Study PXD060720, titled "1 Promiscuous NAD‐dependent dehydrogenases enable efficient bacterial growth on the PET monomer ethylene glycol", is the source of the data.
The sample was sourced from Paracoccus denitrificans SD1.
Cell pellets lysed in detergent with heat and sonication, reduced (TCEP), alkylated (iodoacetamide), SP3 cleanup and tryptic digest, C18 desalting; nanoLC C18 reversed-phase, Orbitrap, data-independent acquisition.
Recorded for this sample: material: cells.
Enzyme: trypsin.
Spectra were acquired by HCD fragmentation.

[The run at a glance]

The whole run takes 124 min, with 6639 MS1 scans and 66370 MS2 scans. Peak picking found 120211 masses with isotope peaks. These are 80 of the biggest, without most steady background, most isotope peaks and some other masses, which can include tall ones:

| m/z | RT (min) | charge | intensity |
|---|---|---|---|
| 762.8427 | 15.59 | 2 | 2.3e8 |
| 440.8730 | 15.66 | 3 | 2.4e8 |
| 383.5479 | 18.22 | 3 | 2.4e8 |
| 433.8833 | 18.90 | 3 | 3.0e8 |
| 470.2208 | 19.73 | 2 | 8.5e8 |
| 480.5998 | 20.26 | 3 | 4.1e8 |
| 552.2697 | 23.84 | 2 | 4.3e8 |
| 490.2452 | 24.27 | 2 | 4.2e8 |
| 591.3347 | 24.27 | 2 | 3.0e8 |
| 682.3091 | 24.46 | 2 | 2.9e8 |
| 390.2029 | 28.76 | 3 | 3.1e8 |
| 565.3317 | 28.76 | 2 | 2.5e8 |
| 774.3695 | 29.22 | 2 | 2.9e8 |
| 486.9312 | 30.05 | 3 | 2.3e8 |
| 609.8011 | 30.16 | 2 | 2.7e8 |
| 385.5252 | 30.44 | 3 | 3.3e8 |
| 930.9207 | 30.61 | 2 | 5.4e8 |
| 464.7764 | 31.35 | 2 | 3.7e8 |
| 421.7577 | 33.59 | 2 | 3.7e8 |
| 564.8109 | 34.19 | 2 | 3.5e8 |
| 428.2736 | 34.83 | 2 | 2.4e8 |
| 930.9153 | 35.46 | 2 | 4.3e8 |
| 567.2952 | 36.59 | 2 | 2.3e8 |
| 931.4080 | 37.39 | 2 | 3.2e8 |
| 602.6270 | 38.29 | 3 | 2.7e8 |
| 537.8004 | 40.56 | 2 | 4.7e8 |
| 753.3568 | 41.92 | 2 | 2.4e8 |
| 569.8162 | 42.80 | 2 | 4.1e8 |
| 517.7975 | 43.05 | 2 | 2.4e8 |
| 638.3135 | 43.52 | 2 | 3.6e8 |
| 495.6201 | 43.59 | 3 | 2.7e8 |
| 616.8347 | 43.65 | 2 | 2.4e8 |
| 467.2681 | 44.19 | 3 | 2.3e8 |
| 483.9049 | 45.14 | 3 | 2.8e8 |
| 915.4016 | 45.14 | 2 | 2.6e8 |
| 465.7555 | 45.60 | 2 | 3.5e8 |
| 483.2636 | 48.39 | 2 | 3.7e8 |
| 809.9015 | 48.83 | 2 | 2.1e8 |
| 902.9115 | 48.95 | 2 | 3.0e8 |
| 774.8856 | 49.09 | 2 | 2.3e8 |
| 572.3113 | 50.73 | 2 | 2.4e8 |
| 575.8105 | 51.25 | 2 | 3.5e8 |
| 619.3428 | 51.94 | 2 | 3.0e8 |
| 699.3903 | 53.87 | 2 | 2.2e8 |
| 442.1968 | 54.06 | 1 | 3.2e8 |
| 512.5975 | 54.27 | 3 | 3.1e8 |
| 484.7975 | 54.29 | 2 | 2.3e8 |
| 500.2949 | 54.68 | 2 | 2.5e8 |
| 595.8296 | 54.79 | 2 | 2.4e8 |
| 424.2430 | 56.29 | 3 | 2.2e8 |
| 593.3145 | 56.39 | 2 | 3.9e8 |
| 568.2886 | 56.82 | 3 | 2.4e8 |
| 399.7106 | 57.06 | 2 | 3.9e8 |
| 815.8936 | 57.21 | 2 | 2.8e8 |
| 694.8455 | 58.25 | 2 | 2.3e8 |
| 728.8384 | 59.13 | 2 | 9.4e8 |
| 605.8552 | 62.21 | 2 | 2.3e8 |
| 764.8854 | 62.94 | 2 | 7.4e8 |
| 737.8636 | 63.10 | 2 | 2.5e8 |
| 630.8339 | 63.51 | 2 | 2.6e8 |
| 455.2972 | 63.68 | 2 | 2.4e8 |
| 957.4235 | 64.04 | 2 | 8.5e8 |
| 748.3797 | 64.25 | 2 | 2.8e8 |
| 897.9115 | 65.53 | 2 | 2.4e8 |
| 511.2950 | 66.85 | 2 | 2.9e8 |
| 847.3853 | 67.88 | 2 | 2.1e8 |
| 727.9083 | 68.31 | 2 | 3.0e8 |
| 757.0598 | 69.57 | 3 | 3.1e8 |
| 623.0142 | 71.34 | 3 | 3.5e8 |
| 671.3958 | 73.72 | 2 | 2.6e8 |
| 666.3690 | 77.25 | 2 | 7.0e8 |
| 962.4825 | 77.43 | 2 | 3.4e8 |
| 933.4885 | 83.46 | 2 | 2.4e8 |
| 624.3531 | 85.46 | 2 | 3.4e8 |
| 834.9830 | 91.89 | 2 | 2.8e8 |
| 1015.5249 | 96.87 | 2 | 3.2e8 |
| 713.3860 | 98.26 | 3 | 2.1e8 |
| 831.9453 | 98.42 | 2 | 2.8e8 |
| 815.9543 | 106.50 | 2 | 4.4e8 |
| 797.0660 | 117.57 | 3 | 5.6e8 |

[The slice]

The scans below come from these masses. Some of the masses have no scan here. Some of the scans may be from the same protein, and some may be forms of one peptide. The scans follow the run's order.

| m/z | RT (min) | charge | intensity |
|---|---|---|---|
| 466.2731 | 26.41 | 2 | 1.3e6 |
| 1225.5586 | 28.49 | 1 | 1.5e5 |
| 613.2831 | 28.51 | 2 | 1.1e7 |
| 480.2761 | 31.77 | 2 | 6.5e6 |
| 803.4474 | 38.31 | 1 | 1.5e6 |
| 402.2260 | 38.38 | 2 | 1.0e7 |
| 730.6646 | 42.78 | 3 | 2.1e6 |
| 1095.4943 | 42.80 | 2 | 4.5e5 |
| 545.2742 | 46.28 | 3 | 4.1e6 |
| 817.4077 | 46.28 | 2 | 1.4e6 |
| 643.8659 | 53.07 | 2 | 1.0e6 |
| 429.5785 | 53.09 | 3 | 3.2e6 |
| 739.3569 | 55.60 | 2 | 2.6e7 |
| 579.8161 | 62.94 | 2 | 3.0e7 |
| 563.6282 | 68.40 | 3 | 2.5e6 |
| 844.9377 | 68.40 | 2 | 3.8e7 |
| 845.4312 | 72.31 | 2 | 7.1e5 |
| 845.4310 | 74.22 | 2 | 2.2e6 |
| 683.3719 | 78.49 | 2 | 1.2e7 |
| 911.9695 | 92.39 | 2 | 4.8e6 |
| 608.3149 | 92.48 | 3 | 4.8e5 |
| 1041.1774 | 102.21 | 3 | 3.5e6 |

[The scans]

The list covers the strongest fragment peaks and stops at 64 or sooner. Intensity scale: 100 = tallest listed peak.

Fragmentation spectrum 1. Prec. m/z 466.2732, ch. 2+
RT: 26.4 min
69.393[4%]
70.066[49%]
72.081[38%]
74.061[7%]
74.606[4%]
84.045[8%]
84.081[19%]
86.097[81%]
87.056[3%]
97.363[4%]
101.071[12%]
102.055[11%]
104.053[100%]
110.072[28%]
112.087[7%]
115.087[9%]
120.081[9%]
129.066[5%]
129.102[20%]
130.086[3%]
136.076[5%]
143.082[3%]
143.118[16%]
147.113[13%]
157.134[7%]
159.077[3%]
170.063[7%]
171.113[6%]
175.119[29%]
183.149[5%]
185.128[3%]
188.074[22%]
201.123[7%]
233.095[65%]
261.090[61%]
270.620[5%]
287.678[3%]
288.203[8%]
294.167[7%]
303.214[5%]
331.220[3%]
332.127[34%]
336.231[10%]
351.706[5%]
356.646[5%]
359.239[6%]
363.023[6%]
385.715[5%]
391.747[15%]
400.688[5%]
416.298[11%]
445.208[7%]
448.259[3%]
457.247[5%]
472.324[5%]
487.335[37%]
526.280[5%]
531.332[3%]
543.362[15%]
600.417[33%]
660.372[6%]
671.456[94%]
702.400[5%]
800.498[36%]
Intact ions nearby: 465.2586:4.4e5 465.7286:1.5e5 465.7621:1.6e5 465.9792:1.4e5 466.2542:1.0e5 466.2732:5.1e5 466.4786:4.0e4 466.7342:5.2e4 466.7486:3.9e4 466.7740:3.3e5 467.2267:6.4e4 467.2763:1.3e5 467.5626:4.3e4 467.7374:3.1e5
Peak annotations:
mz,ion
147.11,y1 +K
303.21,y2 +R
416.30,y3 +L
487.34,y4 +A
600.42,y5 +L
671.46,y6 +A
336.23,y6^2
800.50,y7 +E
261.09,b2 +ME
332.13,b3 +A
445.21,b4 +L
129.10,y1-H2O
130.09,y1-NH3
391.75,y7-H2O^2
233.10,a2
157.13,int. AL-CO
185.13,int. AL
84.05,immonium E-H2O
84.08,immonium K-NH3
86.10,immonium L/I
102.06,immonium E
104.05,immonium M
112.09,immonium R-NH3
Candidate: MEALALRK
Certainty: 0.99
Protein: Outer membrane protein assembly factor BamA (bamA, A1B971)

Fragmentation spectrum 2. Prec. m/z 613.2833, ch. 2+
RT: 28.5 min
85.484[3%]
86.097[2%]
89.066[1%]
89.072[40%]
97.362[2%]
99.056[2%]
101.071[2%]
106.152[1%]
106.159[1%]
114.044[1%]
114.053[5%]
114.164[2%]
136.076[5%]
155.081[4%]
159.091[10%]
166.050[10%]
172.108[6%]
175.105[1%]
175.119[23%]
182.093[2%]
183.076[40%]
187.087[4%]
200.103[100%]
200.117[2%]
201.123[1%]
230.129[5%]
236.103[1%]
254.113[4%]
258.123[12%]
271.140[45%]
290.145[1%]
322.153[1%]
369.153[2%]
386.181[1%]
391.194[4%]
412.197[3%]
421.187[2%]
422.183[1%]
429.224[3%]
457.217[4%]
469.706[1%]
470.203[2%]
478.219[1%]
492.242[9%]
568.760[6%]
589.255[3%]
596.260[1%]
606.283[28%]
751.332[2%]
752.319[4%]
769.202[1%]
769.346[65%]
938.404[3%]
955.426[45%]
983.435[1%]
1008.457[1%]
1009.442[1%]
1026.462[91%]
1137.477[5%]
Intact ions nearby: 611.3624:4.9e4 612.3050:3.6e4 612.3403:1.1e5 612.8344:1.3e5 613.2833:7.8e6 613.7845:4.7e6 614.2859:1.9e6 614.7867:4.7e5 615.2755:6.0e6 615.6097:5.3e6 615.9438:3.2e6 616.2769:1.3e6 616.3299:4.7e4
Peak annotations:
mz,ion
175.12,y1 +R
290.15,y2 +D
391.19,y3 +T
492.24,y4 +T
606.28,y5 +N
769.35,y6 +Y
955.43,y7 +W
478.22,y7^2
1026.46,y8 +A
200.10,b2 +AQ
271.14,b3 +A
457.22,b4 +W
589.26,y5-NH3
751.33,y6-H2O
752.32,y6-NH3
938.40,y7-NH3
469.71,y7-NH3^2
1008.46,y8-H2O
1009.44,y8-NH3
568.76,y9-H2O^2
182.09,b2-H2O
183.08,b2-NH3
254.11,b3-NH3
172.11,a2
429.22,a4
230.13,int. AW-CO
258.12,int. AW
386.18,int. QAW
421.19,int. AWY
101.07,immonium Q
136.08,immonium Y
159.09,immonium W
Candidate: AQAWYNTTDR
Certainty: 0.99
Protein: Outer membrane protein assembly factor BamA (bamA, A1B971)

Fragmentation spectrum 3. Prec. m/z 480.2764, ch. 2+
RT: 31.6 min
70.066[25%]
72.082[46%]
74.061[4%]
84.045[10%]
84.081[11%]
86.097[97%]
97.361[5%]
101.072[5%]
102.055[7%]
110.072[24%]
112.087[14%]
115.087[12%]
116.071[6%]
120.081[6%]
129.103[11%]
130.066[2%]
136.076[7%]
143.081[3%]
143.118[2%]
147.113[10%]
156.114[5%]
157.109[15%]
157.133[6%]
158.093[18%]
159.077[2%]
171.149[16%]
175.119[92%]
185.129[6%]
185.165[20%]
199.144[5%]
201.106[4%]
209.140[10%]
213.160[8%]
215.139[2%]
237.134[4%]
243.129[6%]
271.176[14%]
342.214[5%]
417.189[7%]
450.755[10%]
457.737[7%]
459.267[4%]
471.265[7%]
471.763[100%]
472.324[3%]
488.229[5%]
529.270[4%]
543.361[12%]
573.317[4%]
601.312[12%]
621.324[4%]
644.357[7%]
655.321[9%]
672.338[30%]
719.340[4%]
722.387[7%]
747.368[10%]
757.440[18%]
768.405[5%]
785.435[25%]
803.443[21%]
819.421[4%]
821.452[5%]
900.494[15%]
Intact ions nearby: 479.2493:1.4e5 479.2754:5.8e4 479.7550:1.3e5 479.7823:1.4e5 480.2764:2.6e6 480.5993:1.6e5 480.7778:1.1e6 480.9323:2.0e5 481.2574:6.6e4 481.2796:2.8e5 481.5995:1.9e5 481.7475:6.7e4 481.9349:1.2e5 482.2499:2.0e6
Peak annotations:
mz,ion
175.12,y1 +R
472.32,y4 +LAL
543.36,y5 +A
803.44,y7 +ME
417.19,b3 +RME
488.23,b4 +A
601.31,b5 +L
785.44,b7 +AL
157.11,y1-H2O
158.09,y1-NH3
271.18,y2-NH3
342.21,y3-NH3
655.32,b6-NH3
768.41,b7-NH3
573.32,a5
757.44,a7
471.76,precursor-NH3^2
157.13,int. AL-CO
185.13,int. AL
84.05,immonium E-H2O
86.10,immonium L/I
102.06,immonium E
112.09,immonium R-NH3
Candidate: RMEALALR
Certainty: 0.99
Protein: Outer membrane protein assembly factor BamA (bamA, A1B971)

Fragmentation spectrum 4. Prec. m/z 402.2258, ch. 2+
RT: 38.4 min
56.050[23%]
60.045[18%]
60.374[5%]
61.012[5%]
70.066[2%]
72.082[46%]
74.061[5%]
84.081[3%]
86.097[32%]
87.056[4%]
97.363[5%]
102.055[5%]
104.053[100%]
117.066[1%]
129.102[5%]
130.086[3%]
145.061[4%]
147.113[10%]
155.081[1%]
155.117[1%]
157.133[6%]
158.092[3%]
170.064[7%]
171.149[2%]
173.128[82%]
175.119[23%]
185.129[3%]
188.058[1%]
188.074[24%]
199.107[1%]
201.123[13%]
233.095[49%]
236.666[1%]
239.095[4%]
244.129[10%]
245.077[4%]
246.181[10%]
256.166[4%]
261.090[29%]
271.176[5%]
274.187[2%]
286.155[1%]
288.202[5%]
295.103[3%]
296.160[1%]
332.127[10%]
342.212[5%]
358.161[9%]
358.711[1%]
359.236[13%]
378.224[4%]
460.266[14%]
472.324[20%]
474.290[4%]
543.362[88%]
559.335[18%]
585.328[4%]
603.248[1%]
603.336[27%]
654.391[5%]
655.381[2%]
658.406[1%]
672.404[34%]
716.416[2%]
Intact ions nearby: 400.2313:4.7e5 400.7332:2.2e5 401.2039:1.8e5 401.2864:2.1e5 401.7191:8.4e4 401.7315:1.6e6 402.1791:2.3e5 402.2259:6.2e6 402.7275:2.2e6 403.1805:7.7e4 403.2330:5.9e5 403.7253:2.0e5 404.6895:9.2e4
Compared with scan 1, the neutral mass is about 128.09 Da lighter. Recurring here: scan 1's b2 and b3. Moved by the same mass: scan 1's y2 to 175.12 (y1 here), y3 to 288.20 (y2 here), y4 to 359.24 (y3 here), y5 to 472.32 (y4 here), y6 to 543.36 (y5 here).
Peak annotations:
mz,ion
175.12,y1 +R
288.20,y2 +L
359.24,y3 +A
472.32,y4 +L
236.67,y4^2
543.36,y5 +A
672.40,y6 +E
261.09,b2 +ME
332.13,b3 +A
158.09,y1-NH3
271.18,y2-NH3
342.21,y3-NH3
654.39,y6-H2O
655.38,y6-NH3
233.10,a2
157.13,int. AL-CO
185.13,int. AL
256.17,int. ALA
86.10,immonium L/I
102.06,immonium E
104.05,immonium M
Candidate: MEALALR
Certainty: 0.99
Protein: Outer membrane protein assembly factor BamA (bamA, A1B971)

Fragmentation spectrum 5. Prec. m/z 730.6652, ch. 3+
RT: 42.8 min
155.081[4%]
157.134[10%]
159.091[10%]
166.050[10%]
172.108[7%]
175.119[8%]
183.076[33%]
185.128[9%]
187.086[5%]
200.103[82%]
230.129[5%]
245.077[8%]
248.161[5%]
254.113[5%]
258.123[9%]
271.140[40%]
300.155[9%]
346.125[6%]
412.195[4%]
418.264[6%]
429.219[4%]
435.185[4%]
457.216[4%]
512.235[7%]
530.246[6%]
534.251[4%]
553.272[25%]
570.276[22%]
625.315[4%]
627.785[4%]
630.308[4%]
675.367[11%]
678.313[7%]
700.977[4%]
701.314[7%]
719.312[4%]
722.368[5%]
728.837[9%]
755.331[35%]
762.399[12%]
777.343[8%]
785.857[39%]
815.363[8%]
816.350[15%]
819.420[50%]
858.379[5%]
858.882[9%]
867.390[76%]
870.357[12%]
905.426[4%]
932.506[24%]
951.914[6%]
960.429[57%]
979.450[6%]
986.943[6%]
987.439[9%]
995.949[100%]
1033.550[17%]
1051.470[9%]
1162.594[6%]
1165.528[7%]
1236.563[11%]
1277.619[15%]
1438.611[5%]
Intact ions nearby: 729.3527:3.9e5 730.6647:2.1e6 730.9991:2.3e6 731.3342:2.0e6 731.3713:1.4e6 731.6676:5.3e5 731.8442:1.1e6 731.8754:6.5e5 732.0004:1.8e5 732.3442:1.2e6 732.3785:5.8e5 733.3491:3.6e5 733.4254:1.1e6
Relative to scan 2, the neutral mass is about 964.42 Da heavier. Shared peaks include that scan's b2, b3, b4 and y1. Moved by the same mass, divided by the ion's charge: scan 2's y7^2 to 960.43 (y15^2 here).
Peak annotations:
mz,ion
175.12,y1 +R
553.27,y4 +YNT
755.33,y6 +SD
870.36,y7 +N(deam)
570.28,y9^2 +RL
627.79,y10^2 +D
678.31,y11^2 +T
728.84,y12^2 +T
785.86,y13^2 +N
867.39,y14^2 +Y
960.43,y15^2 +W
995.95,y16^2 +A
200.10,b2 +AQ
271.14,b3 +A
457.22,b4 +W
1236.56,y10-H2O
777.34,y13-NH3^2
858.38,y14-H2O^2
858.88,y14-NH3^2
951.91,y15-NH3^2
986.94,y16-H2O^2
987.44,y16-NH3^2
1051.47,y17-NH3^2
183.08,b2-NH3
254.11,b3-NH3
172.11,a2
230.13,int. AW-CO
258.12,int. AW
159.09,immonium W
Candidate: AQAWYNTTDRLN(deam)SDYNTR
Certainty: 0.99
Protein: Outer membrane protein assembly factor BamA (bamA, A1B971)

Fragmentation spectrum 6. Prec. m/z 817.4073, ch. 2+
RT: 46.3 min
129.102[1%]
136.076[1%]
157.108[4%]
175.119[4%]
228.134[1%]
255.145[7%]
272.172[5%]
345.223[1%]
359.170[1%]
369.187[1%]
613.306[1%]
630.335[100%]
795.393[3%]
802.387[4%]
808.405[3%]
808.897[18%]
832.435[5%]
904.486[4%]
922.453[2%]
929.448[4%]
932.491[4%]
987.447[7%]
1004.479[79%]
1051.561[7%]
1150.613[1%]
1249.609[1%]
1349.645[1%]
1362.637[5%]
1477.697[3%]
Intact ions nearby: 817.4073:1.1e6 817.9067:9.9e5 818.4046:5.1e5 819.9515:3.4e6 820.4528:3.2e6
Peak annotations:
mz,ion
175.12,y1 +R
272.17,y2 +P
630.34,y5 +PFN
802.39,y7 +GD
1349.65,y12
1477.70,y13 +Q
832.44,b7
1004.48,b9 +GD
1362.64,b12 +PFN
157.11,y1-H2O
255.15,y2-NH3
369.19,y3-NH3
613.31,y5-NH3
987.45,b9-NH3
808.41,precursor-H2O^2
808.90,precursor-NH3^2
359.17,int. PFN
Candidate: RQFATVEGDPFNPR
Certainty: 0.90
Protein: Outer membrane protein assembly factor BamA (bamA, A1B971)

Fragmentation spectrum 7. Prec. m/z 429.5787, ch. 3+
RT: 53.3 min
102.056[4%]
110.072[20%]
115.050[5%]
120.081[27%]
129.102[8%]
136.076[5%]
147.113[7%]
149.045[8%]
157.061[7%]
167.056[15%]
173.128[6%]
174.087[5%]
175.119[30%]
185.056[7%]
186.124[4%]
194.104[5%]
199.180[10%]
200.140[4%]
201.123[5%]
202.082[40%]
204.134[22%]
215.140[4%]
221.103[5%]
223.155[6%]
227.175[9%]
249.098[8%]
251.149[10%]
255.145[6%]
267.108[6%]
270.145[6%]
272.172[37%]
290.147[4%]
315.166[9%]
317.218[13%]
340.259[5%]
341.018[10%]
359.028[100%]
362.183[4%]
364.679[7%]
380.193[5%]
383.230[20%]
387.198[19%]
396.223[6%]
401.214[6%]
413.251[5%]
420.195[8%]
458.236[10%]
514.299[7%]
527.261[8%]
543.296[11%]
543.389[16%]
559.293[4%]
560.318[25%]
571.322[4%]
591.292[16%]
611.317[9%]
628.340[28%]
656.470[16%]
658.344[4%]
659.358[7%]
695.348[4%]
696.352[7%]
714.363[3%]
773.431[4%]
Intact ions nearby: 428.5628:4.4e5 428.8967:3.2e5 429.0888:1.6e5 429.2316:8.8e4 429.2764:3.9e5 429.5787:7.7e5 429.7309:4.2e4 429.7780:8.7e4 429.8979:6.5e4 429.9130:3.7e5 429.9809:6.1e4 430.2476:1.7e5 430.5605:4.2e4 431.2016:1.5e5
Peak annotations:
mz,ion
175.12,y1 +R
272.17,y2 +P
401.21,y3 +E
514.30,y4 +I
628.34,y5 +N
186.12,b2 +KG
413.25,b4 +LN
560.32,b5 +F
773.43,b7 +VN
255.15,y2-NH3
611.32,y5-NH3
396.22,b4-NH3
543.30,b5-NH3
102.06,immonium E
120.08,immonium F
Candidate: KGLNFVNIEPR
Certainty: 0.99
Protein: Outer membrane protein assembly factor BamA (bamA, A1B971)
Probable co-eluting peptide: HIEFVSLAPDR, 3+, precursor 428.56. Ions: b2 251.15, y2 290.15, b3 380.19, y3 387.20, y4 458.24, b4 527.26, y5 571.32

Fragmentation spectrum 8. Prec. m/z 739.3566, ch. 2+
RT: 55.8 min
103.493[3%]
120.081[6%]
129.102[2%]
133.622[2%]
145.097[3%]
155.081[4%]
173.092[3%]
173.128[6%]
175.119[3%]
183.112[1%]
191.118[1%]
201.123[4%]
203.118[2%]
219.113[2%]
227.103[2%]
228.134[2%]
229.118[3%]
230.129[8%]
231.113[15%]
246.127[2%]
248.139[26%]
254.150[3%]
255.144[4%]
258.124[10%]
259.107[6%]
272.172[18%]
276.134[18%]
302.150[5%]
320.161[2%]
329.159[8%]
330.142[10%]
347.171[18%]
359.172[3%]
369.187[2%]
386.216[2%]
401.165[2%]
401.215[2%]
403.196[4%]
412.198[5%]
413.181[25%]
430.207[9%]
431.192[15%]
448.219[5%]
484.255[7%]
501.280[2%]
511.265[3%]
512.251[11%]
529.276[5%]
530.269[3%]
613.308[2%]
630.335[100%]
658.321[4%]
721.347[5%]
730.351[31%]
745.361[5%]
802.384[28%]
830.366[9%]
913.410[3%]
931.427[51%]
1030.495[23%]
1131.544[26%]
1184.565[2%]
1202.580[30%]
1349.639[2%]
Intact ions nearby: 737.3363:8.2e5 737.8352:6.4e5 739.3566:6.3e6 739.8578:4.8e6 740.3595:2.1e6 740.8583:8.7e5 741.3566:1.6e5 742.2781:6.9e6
Against scan 6, the neutral mass is about 156.10 Da lighter. Shared peaks include scan 6's y1, y2, y5, y7 and y12.
Peak annotations:
mz,ion
175.12,y1 +R
272.17,y2 +P
386.22,y3 +N
630.34,y5 +PF
745.36,y6 +D
802.38,y7 +G
931.43,y8 +E
1030.50,y9 +V
1131.54,y10 +T
1202.58,y11 +A
1349.64,y12 +F
276.13,b2 +QF
347.17,b3 +A
448.22,b4 +T
255.14,y2-NH3
369.19,y3-NH3
613.31,y5-NH3
913.41,y8-H2O
1184.57,y11-H2O
258.12,b2-H2O
259.11,b2-NH3
329.16,b3-H2O
330.14,b3-NH3
430.21,b4-H2O
431.19,b4-NH3
529.28,b5-H2O
658.32,b6-H2O
830.37,b8-H2O
248.14,a2
730.35,precursor-H2O^2
145.10,int. AT-CO
155.08,int. AT-H2O
173.09,int. AT
173.13,int. TV-CO
183.11,int. TV-H2O
191.12,int. FA-CO
201.12,int. TV
219.11,int. FA
229.12,int. VE
302.15,int. FAT-H2O
320.16,int. FAT
359.17,int. PFN
401.17,int. VEGD
120.08,immonium F
Candidate: QFATVEGDPFNPR
Certainty: 0.99
Protein: Outer membrane protein assembly factor BamA (bamA, A1B971)

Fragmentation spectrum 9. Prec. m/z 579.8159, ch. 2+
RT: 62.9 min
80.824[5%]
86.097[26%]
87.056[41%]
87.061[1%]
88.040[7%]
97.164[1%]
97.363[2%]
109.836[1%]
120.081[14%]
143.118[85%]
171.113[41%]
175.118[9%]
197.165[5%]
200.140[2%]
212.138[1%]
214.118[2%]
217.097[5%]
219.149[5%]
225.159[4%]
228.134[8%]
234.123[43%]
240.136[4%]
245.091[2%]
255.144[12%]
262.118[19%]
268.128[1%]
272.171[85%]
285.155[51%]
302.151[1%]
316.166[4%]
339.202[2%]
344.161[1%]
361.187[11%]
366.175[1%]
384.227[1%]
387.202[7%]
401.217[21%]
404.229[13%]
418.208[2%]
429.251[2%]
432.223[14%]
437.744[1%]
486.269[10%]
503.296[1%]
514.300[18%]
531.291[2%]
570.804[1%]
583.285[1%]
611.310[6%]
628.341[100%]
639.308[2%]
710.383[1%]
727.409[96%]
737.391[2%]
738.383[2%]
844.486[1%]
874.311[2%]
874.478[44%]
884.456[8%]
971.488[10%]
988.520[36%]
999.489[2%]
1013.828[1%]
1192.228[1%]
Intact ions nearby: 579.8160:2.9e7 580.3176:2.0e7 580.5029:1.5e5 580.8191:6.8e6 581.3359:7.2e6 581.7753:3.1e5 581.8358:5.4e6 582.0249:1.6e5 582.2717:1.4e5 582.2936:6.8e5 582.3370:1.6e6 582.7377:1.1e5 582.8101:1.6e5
Relative to scan 7, this peptide measures about 128.10 Da lighter. Shared peaks include that scan's y1, y2, y3, y4 and y5. Moved by the same mass: scan 7's b4 to 285.16 (b3 here), b5 to 432.22 (b4 here).
Peak annotations:
mz,ion
175.12,y1 +R
272.17,y2 +P
401.22,y3 +E
514.30,y4 +I
628.34,y5 +N
727.41,y6 +V
874.48,y7 +F
437.74,y7^2
988.52,y8 +N
171.11,b2 +GL
285.16,b3 +N
432.22,b4 +F
531.29,b5 +V
255.14,y2-NH3
611.31,y5-NH3
710.38,y6-NH3
971.49,y8-NH3
268.13,b3-NH3
143.12,a2
404.23,a4
503.30,a5
200.14,int. LN-CO
214.12,int. VN
228.13,int. LN
234.12,int. NF-CO
262.12,int. NF
361.19,int. NFV
86.10,immonium L/I
87.06,immonium N
120.08,immonium F
Candidate: GLNFVNIEPR
Certainty: 0.99
Protein: Outer membrane protein assembly factor BamA (bamA, A1B971)

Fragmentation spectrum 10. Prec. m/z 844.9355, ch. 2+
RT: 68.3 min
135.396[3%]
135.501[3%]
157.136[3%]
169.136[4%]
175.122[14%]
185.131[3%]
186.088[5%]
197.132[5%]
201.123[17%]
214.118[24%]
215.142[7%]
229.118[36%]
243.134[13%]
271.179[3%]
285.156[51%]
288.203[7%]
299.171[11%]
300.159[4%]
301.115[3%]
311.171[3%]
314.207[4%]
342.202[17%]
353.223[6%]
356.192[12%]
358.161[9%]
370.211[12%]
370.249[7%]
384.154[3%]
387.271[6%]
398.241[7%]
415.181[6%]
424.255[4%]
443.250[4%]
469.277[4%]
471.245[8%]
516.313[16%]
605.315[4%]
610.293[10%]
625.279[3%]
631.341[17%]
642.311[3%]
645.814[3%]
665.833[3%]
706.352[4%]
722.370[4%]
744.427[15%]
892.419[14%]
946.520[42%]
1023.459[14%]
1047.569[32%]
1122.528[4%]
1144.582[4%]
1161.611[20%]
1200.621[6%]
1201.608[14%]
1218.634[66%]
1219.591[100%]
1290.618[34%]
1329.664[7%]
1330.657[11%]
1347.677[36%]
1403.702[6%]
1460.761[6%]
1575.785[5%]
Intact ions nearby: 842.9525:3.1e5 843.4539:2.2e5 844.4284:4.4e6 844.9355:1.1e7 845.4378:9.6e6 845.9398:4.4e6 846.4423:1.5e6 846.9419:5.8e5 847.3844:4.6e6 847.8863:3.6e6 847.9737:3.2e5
Peak annotations:
mz,ion
175.12,y1 +R
288.20,y2 +I
387.27,y3 +V
516.31,y4 +E
631.34,y5 +D
744.43,y6 +L
946.52,y8 +TT
1047.57,y9 +T
1161.61,y10 +N
1218.63,y11 +G
1347.68,y12 +E
1460.76,y13 +I
1575.79,y14 +D
229.12,b2 +ID
342.20,b3 +I
471.25,b4 +E
642.31,b6 +GN
271.18,y2-NH3
370.25,y3-NH3
1144.58,y10-NH3
1200.62,y11-H2O
1201.61,y11-NH3
1329.66,y12-H2O
1330.66,y12-NH3
665.83,y12-NH3^2
722.37,y13-NH3^2
625.28,b6-NH3
201.12,a2
314.21,a3
443.25,a4
243.13,int. IE
301.12,int. EGN
358.16,int. DIE
415.18,int. DIEG
Candidate: IDIEGNTTTLDEVIR
Certainty: 0.99
Protein: Outer membrane protein assembly factor BamA (bamA, A1B971)
Probable co-eluting peptide: VNAIAPVMGETGMLER, 2+, precursor 844.43. Ions: b2 214.12, b3 285.16, b4 398.24, b5 469.28, y6 706.35, y8 892.42, y9 1023.46, y10 1122.53, y12 1290.62, y13 1403.70

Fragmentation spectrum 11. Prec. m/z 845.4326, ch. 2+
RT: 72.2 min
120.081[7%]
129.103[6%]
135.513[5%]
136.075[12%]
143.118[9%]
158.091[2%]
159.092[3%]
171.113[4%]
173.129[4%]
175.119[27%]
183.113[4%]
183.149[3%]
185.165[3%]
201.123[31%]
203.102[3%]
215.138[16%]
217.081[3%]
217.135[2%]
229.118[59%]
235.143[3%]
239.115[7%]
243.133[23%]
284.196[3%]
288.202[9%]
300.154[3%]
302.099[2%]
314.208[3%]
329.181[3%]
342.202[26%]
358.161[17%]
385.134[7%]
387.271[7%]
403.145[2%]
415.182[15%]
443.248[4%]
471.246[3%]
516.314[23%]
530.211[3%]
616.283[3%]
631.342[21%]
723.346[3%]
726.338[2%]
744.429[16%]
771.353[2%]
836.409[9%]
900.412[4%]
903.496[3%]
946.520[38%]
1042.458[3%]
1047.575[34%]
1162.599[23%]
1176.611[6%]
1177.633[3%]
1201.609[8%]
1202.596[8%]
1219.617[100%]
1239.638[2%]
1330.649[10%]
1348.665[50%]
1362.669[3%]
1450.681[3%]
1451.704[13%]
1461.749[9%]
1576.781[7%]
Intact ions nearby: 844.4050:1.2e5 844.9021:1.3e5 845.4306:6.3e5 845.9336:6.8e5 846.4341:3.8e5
Relative to scan 10, the neutral mass is about 0.99 Da heavier. Recurring here: that scan's y1, y2, y3, y4, y5, y6, y8 and y9. Moved by the same mass: scan 10's y10 to 1162.60, y11 to 1219.62, y12 to 1348.67, y13 to 1461.75, y14 to 1576.78.
Peak annotations:
mz,ion
175.12,y1 +R
288.20,y2 +I
387.27,y3 +V
516.31,y4 +E
631.34,y5 +D
744.43,y6 +L
946.52,y8 +TT
1047.58,y9 +T
1162.60,y10 +N(deam)
1219.62,y11 +G
1348.67,y12 +E
1461.75,y13 +I
1576.78,y14 +D
229.12,b2 +ID
342.20,b3 +I
471.25,b4 +E
158.09,y1-NH3
1201.61,y11-H2O
1202.60,y11-NH3
1330.65,y12-H2O
726.34,b7-H2O
201.12,a2
314.21,a3
443.25,a4
203.10,int. TT
215.14,int. TL
217.08,int. N(deam)T
243.13,int. IE
300.15,int. IEG
302.10,int. EGN(deam)
358.16,int. DIE
403.15,int. EGN(deam)T
415.18,int. DIEG
Candidate: IDIEGN(deam)TTTLDEVIR
Certainty: 0.99
Protein: Outer membrane protein assembly factor BamA (bamA, A1B971)

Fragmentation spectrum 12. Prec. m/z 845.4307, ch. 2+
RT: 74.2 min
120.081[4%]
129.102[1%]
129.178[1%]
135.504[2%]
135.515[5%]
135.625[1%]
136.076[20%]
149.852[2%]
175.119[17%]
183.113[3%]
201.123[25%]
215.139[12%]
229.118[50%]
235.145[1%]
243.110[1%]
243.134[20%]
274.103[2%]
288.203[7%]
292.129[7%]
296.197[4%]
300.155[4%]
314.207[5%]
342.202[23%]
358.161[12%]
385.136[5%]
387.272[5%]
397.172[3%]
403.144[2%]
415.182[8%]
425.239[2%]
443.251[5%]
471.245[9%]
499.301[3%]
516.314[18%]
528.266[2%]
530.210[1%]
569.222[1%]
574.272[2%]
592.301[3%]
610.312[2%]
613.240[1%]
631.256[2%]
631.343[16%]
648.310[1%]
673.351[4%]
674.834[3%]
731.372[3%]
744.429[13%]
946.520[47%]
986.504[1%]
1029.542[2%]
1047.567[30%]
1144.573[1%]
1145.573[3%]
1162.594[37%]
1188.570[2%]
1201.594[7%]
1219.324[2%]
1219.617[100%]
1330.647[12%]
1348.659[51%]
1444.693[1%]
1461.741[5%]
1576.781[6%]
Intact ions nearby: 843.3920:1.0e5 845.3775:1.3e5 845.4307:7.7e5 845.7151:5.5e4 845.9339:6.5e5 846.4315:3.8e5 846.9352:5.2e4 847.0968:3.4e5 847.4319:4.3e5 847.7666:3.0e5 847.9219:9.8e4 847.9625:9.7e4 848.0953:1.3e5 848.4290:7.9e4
The same precursor as scan 11, but 2 min later. Shared peaks include that scan's y6, y8, y9, y10, y11, y12, y13 and y14.
Peak annotations:
mz,ion
175.12,y1 +R
288.20,y2 +I
387.27,y3 +V
516.31,y4 +E
631.34,y5 +D
744.43,y6 +L
946.52,y8 +TT
1047.57,y9 +T
1162.59,y10 +N(deam)
1219.62,y11 +G
610.31,y11^2
1348.66,y12 +E
674.83,y12^2
1461.74,y13 +I
731.37,y13^2
1576.78,y14 +D
229.12,b2 +ID
342.20,b3 +I
471.25,b4 +E
528.27,b5 +G
1145.57,y10-NH3
1330.65,y12-H2O
201.12,a2
314.21,a3
443.25,a4
215.14,int. TL
243.13,int. IE
274.10,int. GN(deam)T
300.16,int. IEG
358.16,int. DIE
403.14,int. EGN(deam)T
415.18,int. DIEG
Candidate: IDIEGN(deam)TTTLDEVIR
Certainty: 0.99
Protein: Outer membrane protein assembly factor BamA (bamA, A1B971)

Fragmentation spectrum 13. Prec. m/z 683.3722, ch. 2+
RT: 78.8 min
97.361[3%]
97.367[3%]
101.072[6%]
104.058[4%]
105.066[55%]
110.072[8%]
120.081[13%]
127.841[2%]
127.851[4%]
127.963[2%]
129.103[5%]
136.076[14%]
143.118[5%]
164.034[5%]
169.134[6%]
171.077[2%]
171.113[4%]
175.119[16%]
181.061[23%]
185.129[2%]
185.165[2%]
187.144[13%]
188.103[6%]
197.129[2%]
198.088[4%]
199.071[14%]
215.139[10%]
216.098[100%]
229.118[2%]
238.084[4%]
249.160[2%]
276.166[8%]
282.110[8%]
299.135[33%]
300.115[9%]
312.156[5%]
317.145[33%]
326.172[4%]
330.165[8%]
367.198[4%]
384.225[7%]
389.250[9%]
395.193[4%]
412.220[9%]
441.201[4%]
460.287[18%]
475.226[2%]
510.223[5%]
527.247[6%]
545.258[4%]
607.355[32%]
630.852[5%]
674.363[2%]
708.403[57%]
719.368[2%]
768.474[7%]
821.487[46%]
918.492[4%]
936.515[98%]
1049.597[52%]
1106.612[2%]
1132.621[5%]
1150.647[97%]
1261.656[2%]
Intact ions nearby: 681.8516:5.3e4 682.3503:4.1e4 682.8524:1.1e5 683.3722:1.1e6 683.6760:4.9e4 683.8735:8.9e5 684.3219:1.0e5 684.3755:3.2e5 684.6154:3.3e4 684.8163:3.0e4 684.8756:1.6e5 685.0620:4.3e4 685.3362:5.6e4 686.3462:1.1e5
Peak annotations:
mz,ion
175.12,y1 +R
276.17,y2 +T
389.25,y3 +L
460.29,y4 +A
607.36,y5 +F
708.40,y6 +T
821.49,y7 +L
936.52,y8 +D
1049.60,y9 +L
1150.65,y10 +T
216.10,b2 +SQ
317.15,b3 +T
545.26,b5 +LD
630.85,y11-H2O^2
198.09,b2-H2O
199.07,b2-NH3
299.14,b3-H2O
300.12,b3-NH3
412.22,b4-H2O
527.25,b5-H2O
188.10,a2
674.36,precursor-H2O^2
185.13,int. AL
187.14,int. TL-CO
197.13,int. TL-H2O
215.14,int. TL
229.12,int. LD
312.16,int. TLD-H2O
330.17,int. TLD
101.07,immonium Q
120.08,immonium F
Candidate: SQTLDLTFALTR
Certainty: 0.99
Protein: Outer membrane protein assembly factor BamA (bamA, A1B971)

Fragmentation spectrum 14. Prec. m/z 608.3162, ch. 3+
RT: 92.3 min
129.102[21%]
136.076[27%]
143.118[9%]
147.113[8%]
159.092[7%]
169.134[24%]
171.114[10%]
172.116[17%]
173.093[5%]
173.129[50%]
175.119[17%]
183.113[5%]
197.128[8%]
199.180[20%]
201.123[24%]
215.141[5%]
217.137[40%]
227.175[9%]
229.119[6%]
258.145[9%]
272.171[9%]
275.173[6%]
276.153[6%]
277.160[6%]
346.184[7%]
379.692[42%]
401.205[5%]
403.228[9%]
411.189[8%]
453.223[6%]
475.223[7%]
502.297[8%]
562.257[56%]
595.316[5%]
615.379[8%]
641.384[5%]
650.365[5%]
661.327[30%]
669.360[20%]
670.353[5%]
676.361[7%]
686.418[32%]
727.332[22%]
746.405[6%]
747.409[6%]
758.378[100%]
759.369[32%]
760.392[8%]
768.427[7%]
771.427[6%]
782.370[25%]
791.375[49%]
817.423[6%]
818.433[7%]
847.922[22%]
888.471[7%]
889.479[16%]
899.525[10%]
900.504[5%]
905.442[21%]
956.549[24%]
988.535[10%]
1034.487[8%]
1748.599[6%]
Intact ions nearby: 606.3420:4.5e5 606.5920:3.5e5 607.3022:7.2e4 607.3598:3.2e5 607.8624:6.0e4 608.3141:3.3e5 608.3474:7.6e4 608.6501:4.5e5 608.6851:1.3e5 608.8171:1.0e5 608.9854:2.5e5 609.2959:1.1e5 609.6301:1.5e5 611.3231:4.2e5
Peak annotations:
mz,ion
175.12,y1 +R
346.18,y3 +NG
475.22,y4 +E
562.26,y5 +S
661.33,y6 +V
758.38,y7 +P
379.69,y7^2
905.44,y8 +F
453.22,y8^2
1034.49,y9 +E
201.12,b2 +TV
258.15,b3 +G
676.36,b7
183.11,b2-H2O
173.13,a2
401.21,int. TGIE
Candidate: TVGFLTGIEFPVSENGR
Certainty: 0.99
Protein: Outer membrane protein assembly factor BamA (bamA, A1B971)

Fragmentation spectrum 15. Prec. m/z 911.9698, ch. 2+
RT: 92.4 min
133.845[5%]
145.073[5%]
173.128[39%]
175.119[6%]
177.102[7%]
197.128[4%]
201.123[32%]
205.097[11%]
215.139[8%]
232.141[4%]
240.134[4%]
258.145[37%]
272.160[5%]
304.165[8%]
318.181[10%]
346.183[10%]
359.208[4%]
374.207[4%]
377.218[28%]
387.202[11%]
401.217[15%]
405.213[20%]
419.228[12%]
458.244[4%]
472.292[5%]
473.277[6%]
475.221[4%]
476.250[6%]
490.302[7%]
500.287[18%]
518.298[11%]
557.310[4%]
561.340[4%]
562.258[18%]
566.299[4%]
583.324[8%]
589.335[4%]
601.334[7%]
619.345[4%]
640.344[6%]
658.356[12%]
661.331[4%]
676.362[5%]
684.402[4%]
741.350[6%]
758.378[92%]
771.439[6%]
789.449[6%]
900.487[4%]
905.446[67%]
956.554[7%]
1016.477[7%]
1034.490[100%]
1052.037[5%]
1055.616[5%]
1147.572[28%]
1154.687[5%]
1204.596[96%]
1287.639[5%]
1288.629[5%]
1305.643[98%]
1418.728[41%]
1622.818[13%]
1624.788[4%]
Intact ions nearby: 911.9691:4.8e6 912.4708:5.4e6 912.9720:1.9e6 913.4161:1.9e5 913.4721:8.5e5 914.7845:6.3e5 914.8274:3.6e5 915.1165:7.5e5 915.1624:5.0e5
The same neutral mass as scan 14, at another charge and at about the same time. Shared peaks include that scan's y1, y3, y4, y5, y6, y7, y8 and y9.
Peak annotations:
mz,ion
175.12,y1 +R
232.14,y2 +G
346.18,y3 +N
475.22,y4 +E
562.26,y5 +S
661.33,y6 +V
758.38,y7 +P
905.45,y8 +F
1034.49,y9 +E
1147.57,y10 +I
1204.60,y11 +G
1305.64,y12 +T
1418.73,y13 +L
1622.82,y15 +GF
201.12,b2 +TV
258.15,b3 +G
405.21,b4 +F
518.30,b5 +L
619.35,b6 +T
676.36,b7 +G
789.45,b8 +I
741.35,y7-NH3
1016.48,y9-H2O
1287.64,y12-H2O
240.13,b3-H2O
387.20,b4-H2O
500.29,b5-H2O
601.33,b6-H2O
658.36,b7-H2O
771.44,b8-H2O
900.49,b9-H2O
173.13,a2
377.22,a4
490.30,a5
177.10,int. GF-CO
197.13,int. PV
205.10,int. GF
215.14,int. LT
272.16,int. LTG
304.17,int. VGF
318.18,int. GFL
419.23,int. GFLT
Candidate: TVGFLTGIEFPVSENGR
Certainty: 0.99
Protein: Outer membrane protein assembly factor BamA (bamA, A1B971)

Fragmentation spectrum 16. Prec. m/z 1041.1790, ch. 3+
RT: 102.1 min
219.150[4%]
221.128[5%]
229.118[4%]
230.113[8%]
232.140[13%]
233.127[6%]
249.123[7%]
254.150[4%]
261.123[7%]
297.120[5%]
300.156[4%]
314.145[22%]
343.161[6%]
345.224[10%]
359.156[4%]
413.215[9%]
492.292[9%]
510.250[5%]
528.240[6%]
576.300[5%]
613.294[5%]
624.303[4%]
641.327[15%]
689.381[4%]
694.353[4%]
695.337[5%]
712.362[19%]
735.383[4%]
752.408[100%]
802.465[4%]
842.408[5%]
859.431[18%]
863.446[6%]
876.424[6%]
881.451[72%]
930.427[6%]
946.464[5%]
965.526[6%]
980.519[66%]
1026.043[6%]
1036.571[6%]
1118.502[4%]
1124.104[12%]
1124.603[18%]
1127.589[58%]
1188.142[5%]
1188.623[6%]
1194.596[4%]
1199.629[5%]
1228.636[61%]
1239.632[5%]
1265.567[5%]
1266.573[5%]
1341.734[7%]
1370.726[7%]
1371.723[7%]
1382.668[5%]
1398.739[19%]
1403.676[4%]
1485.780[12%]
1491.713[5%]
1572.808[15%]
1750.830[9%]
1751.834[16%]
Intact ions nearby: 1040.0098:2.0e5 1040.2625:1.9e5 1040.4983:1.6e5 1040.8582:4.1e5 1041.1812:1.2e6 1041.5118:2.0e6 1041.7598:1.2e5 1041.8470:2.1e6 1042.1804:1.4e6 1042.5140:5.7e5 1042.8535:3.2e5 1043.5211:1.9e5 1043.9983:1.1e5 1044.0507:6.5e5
Peak annotations:
mz,ion
232.14,y2 +GR
345.22,y3 +L
492.29,y4 +F
752.41,y6 +PY
881.45,y7 +E
980.52,y8 +V
1127.59,y9 +F
1228.64,y10 +T
1398.74,y12 +GL
1485.78,y13 +S
1572.81,y14 +S
314.15,b3 +GQQ
413.22,b4 +V
528.24,b5 +D
641.33,b6 +L
712.36,b7 +A
859.43,b8 +F
946.46,b9 +S
735.38,y6-NH3
863.45,y7-H2O
297.12,b3-NH3
624.30,b6-NH3
694.35,b7-H2O
695.34,b7-NH3
842.41,b8-NH3
221.13,int. TF-CO
229.12,int. DL
230.11,int. TQ
233.13,int. PY-CO
249.12,int. TF
261.12,int. PY
300.16,int. DLA
343.16,int. QVD
Candidate: GQQVDLAFSTGTDTQSSGLTFVEPYFLGR
Certainty: 0.99
Protein: Outer membrane protein assembly factor BamA (bamA, A1B971)

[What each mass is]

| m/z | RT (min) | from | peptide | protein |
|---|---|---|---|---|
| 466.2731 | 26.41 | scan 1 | MEALALRK | bamA |
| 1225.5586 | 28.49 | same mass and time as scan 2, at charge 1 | AQAWYNTTDR | bamA |
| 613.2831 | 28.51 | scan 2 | AQAWYNTTDR | bamA |
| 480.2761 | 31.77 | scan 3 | RMEALALR | bamA |
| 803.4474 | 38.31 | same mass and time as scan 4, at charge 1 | MEALALR | bamA |
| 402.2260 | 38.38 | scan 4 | MEALALR | bamA |
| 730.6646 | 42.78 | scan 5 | AQAWYNTTDRLN(deam)SDYNTR | bamA |
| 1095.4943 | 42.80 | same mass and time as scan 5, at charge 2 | AQAWYNTTDRLN(deam)SDYNTR | bamA |
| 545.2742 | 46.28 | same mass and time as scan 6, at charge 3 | RQFATVEGDPFNPR | bamA |
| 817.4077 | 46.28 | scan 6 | RQFATVEGDPFNPR | bamA |
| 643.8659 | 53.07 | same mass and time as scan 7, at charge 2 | KGLNFVNIEPR | bamA |
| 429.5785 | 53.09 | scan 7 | KGLNFVNIEPR | bamA |
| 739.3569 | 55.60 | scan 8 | QFATVEGDPFNPR | bamA |
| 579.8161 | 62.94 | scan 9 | GLNFVNIEPR | bamA |
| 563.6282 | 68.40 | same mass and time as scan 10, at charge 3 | IDIEGNTTTLDEVIR | bamA |
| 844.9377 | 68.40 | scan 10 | IDIEGNTTTLDEVIR | bamA |
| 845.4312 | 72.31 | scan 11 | IDIEGN(deam)TTTLDEVIR | bamA |
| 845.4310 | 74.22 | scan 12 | IDIEGN(deam)TTTLDEVIR | bamA |
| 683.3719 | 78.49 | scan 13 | SQTLDLTFALTR | bamA |
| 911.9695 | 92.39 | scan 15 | TVGFLTGIEFPVSENGR | bamA |
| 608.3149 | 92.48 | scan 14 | TVGFLTGIEFPVSENGR | bamA |
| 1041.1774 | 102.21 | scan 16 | GQQVDLAFSTGTDTQSSGLTFVEPYFLGR | bamA |

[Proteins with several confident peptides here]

- Scans 1, 2, 3, 4, 5, 6, 7, 8, 9, 10, 11, 12, 13, 14, 15 and 16: 13 peptides of Outer membrane protein assembly factor BamA (bamA, A1B971). These scans cover residues 314-332, 339-350, 359-387, 459-487 and 493-527 of its 782 residues.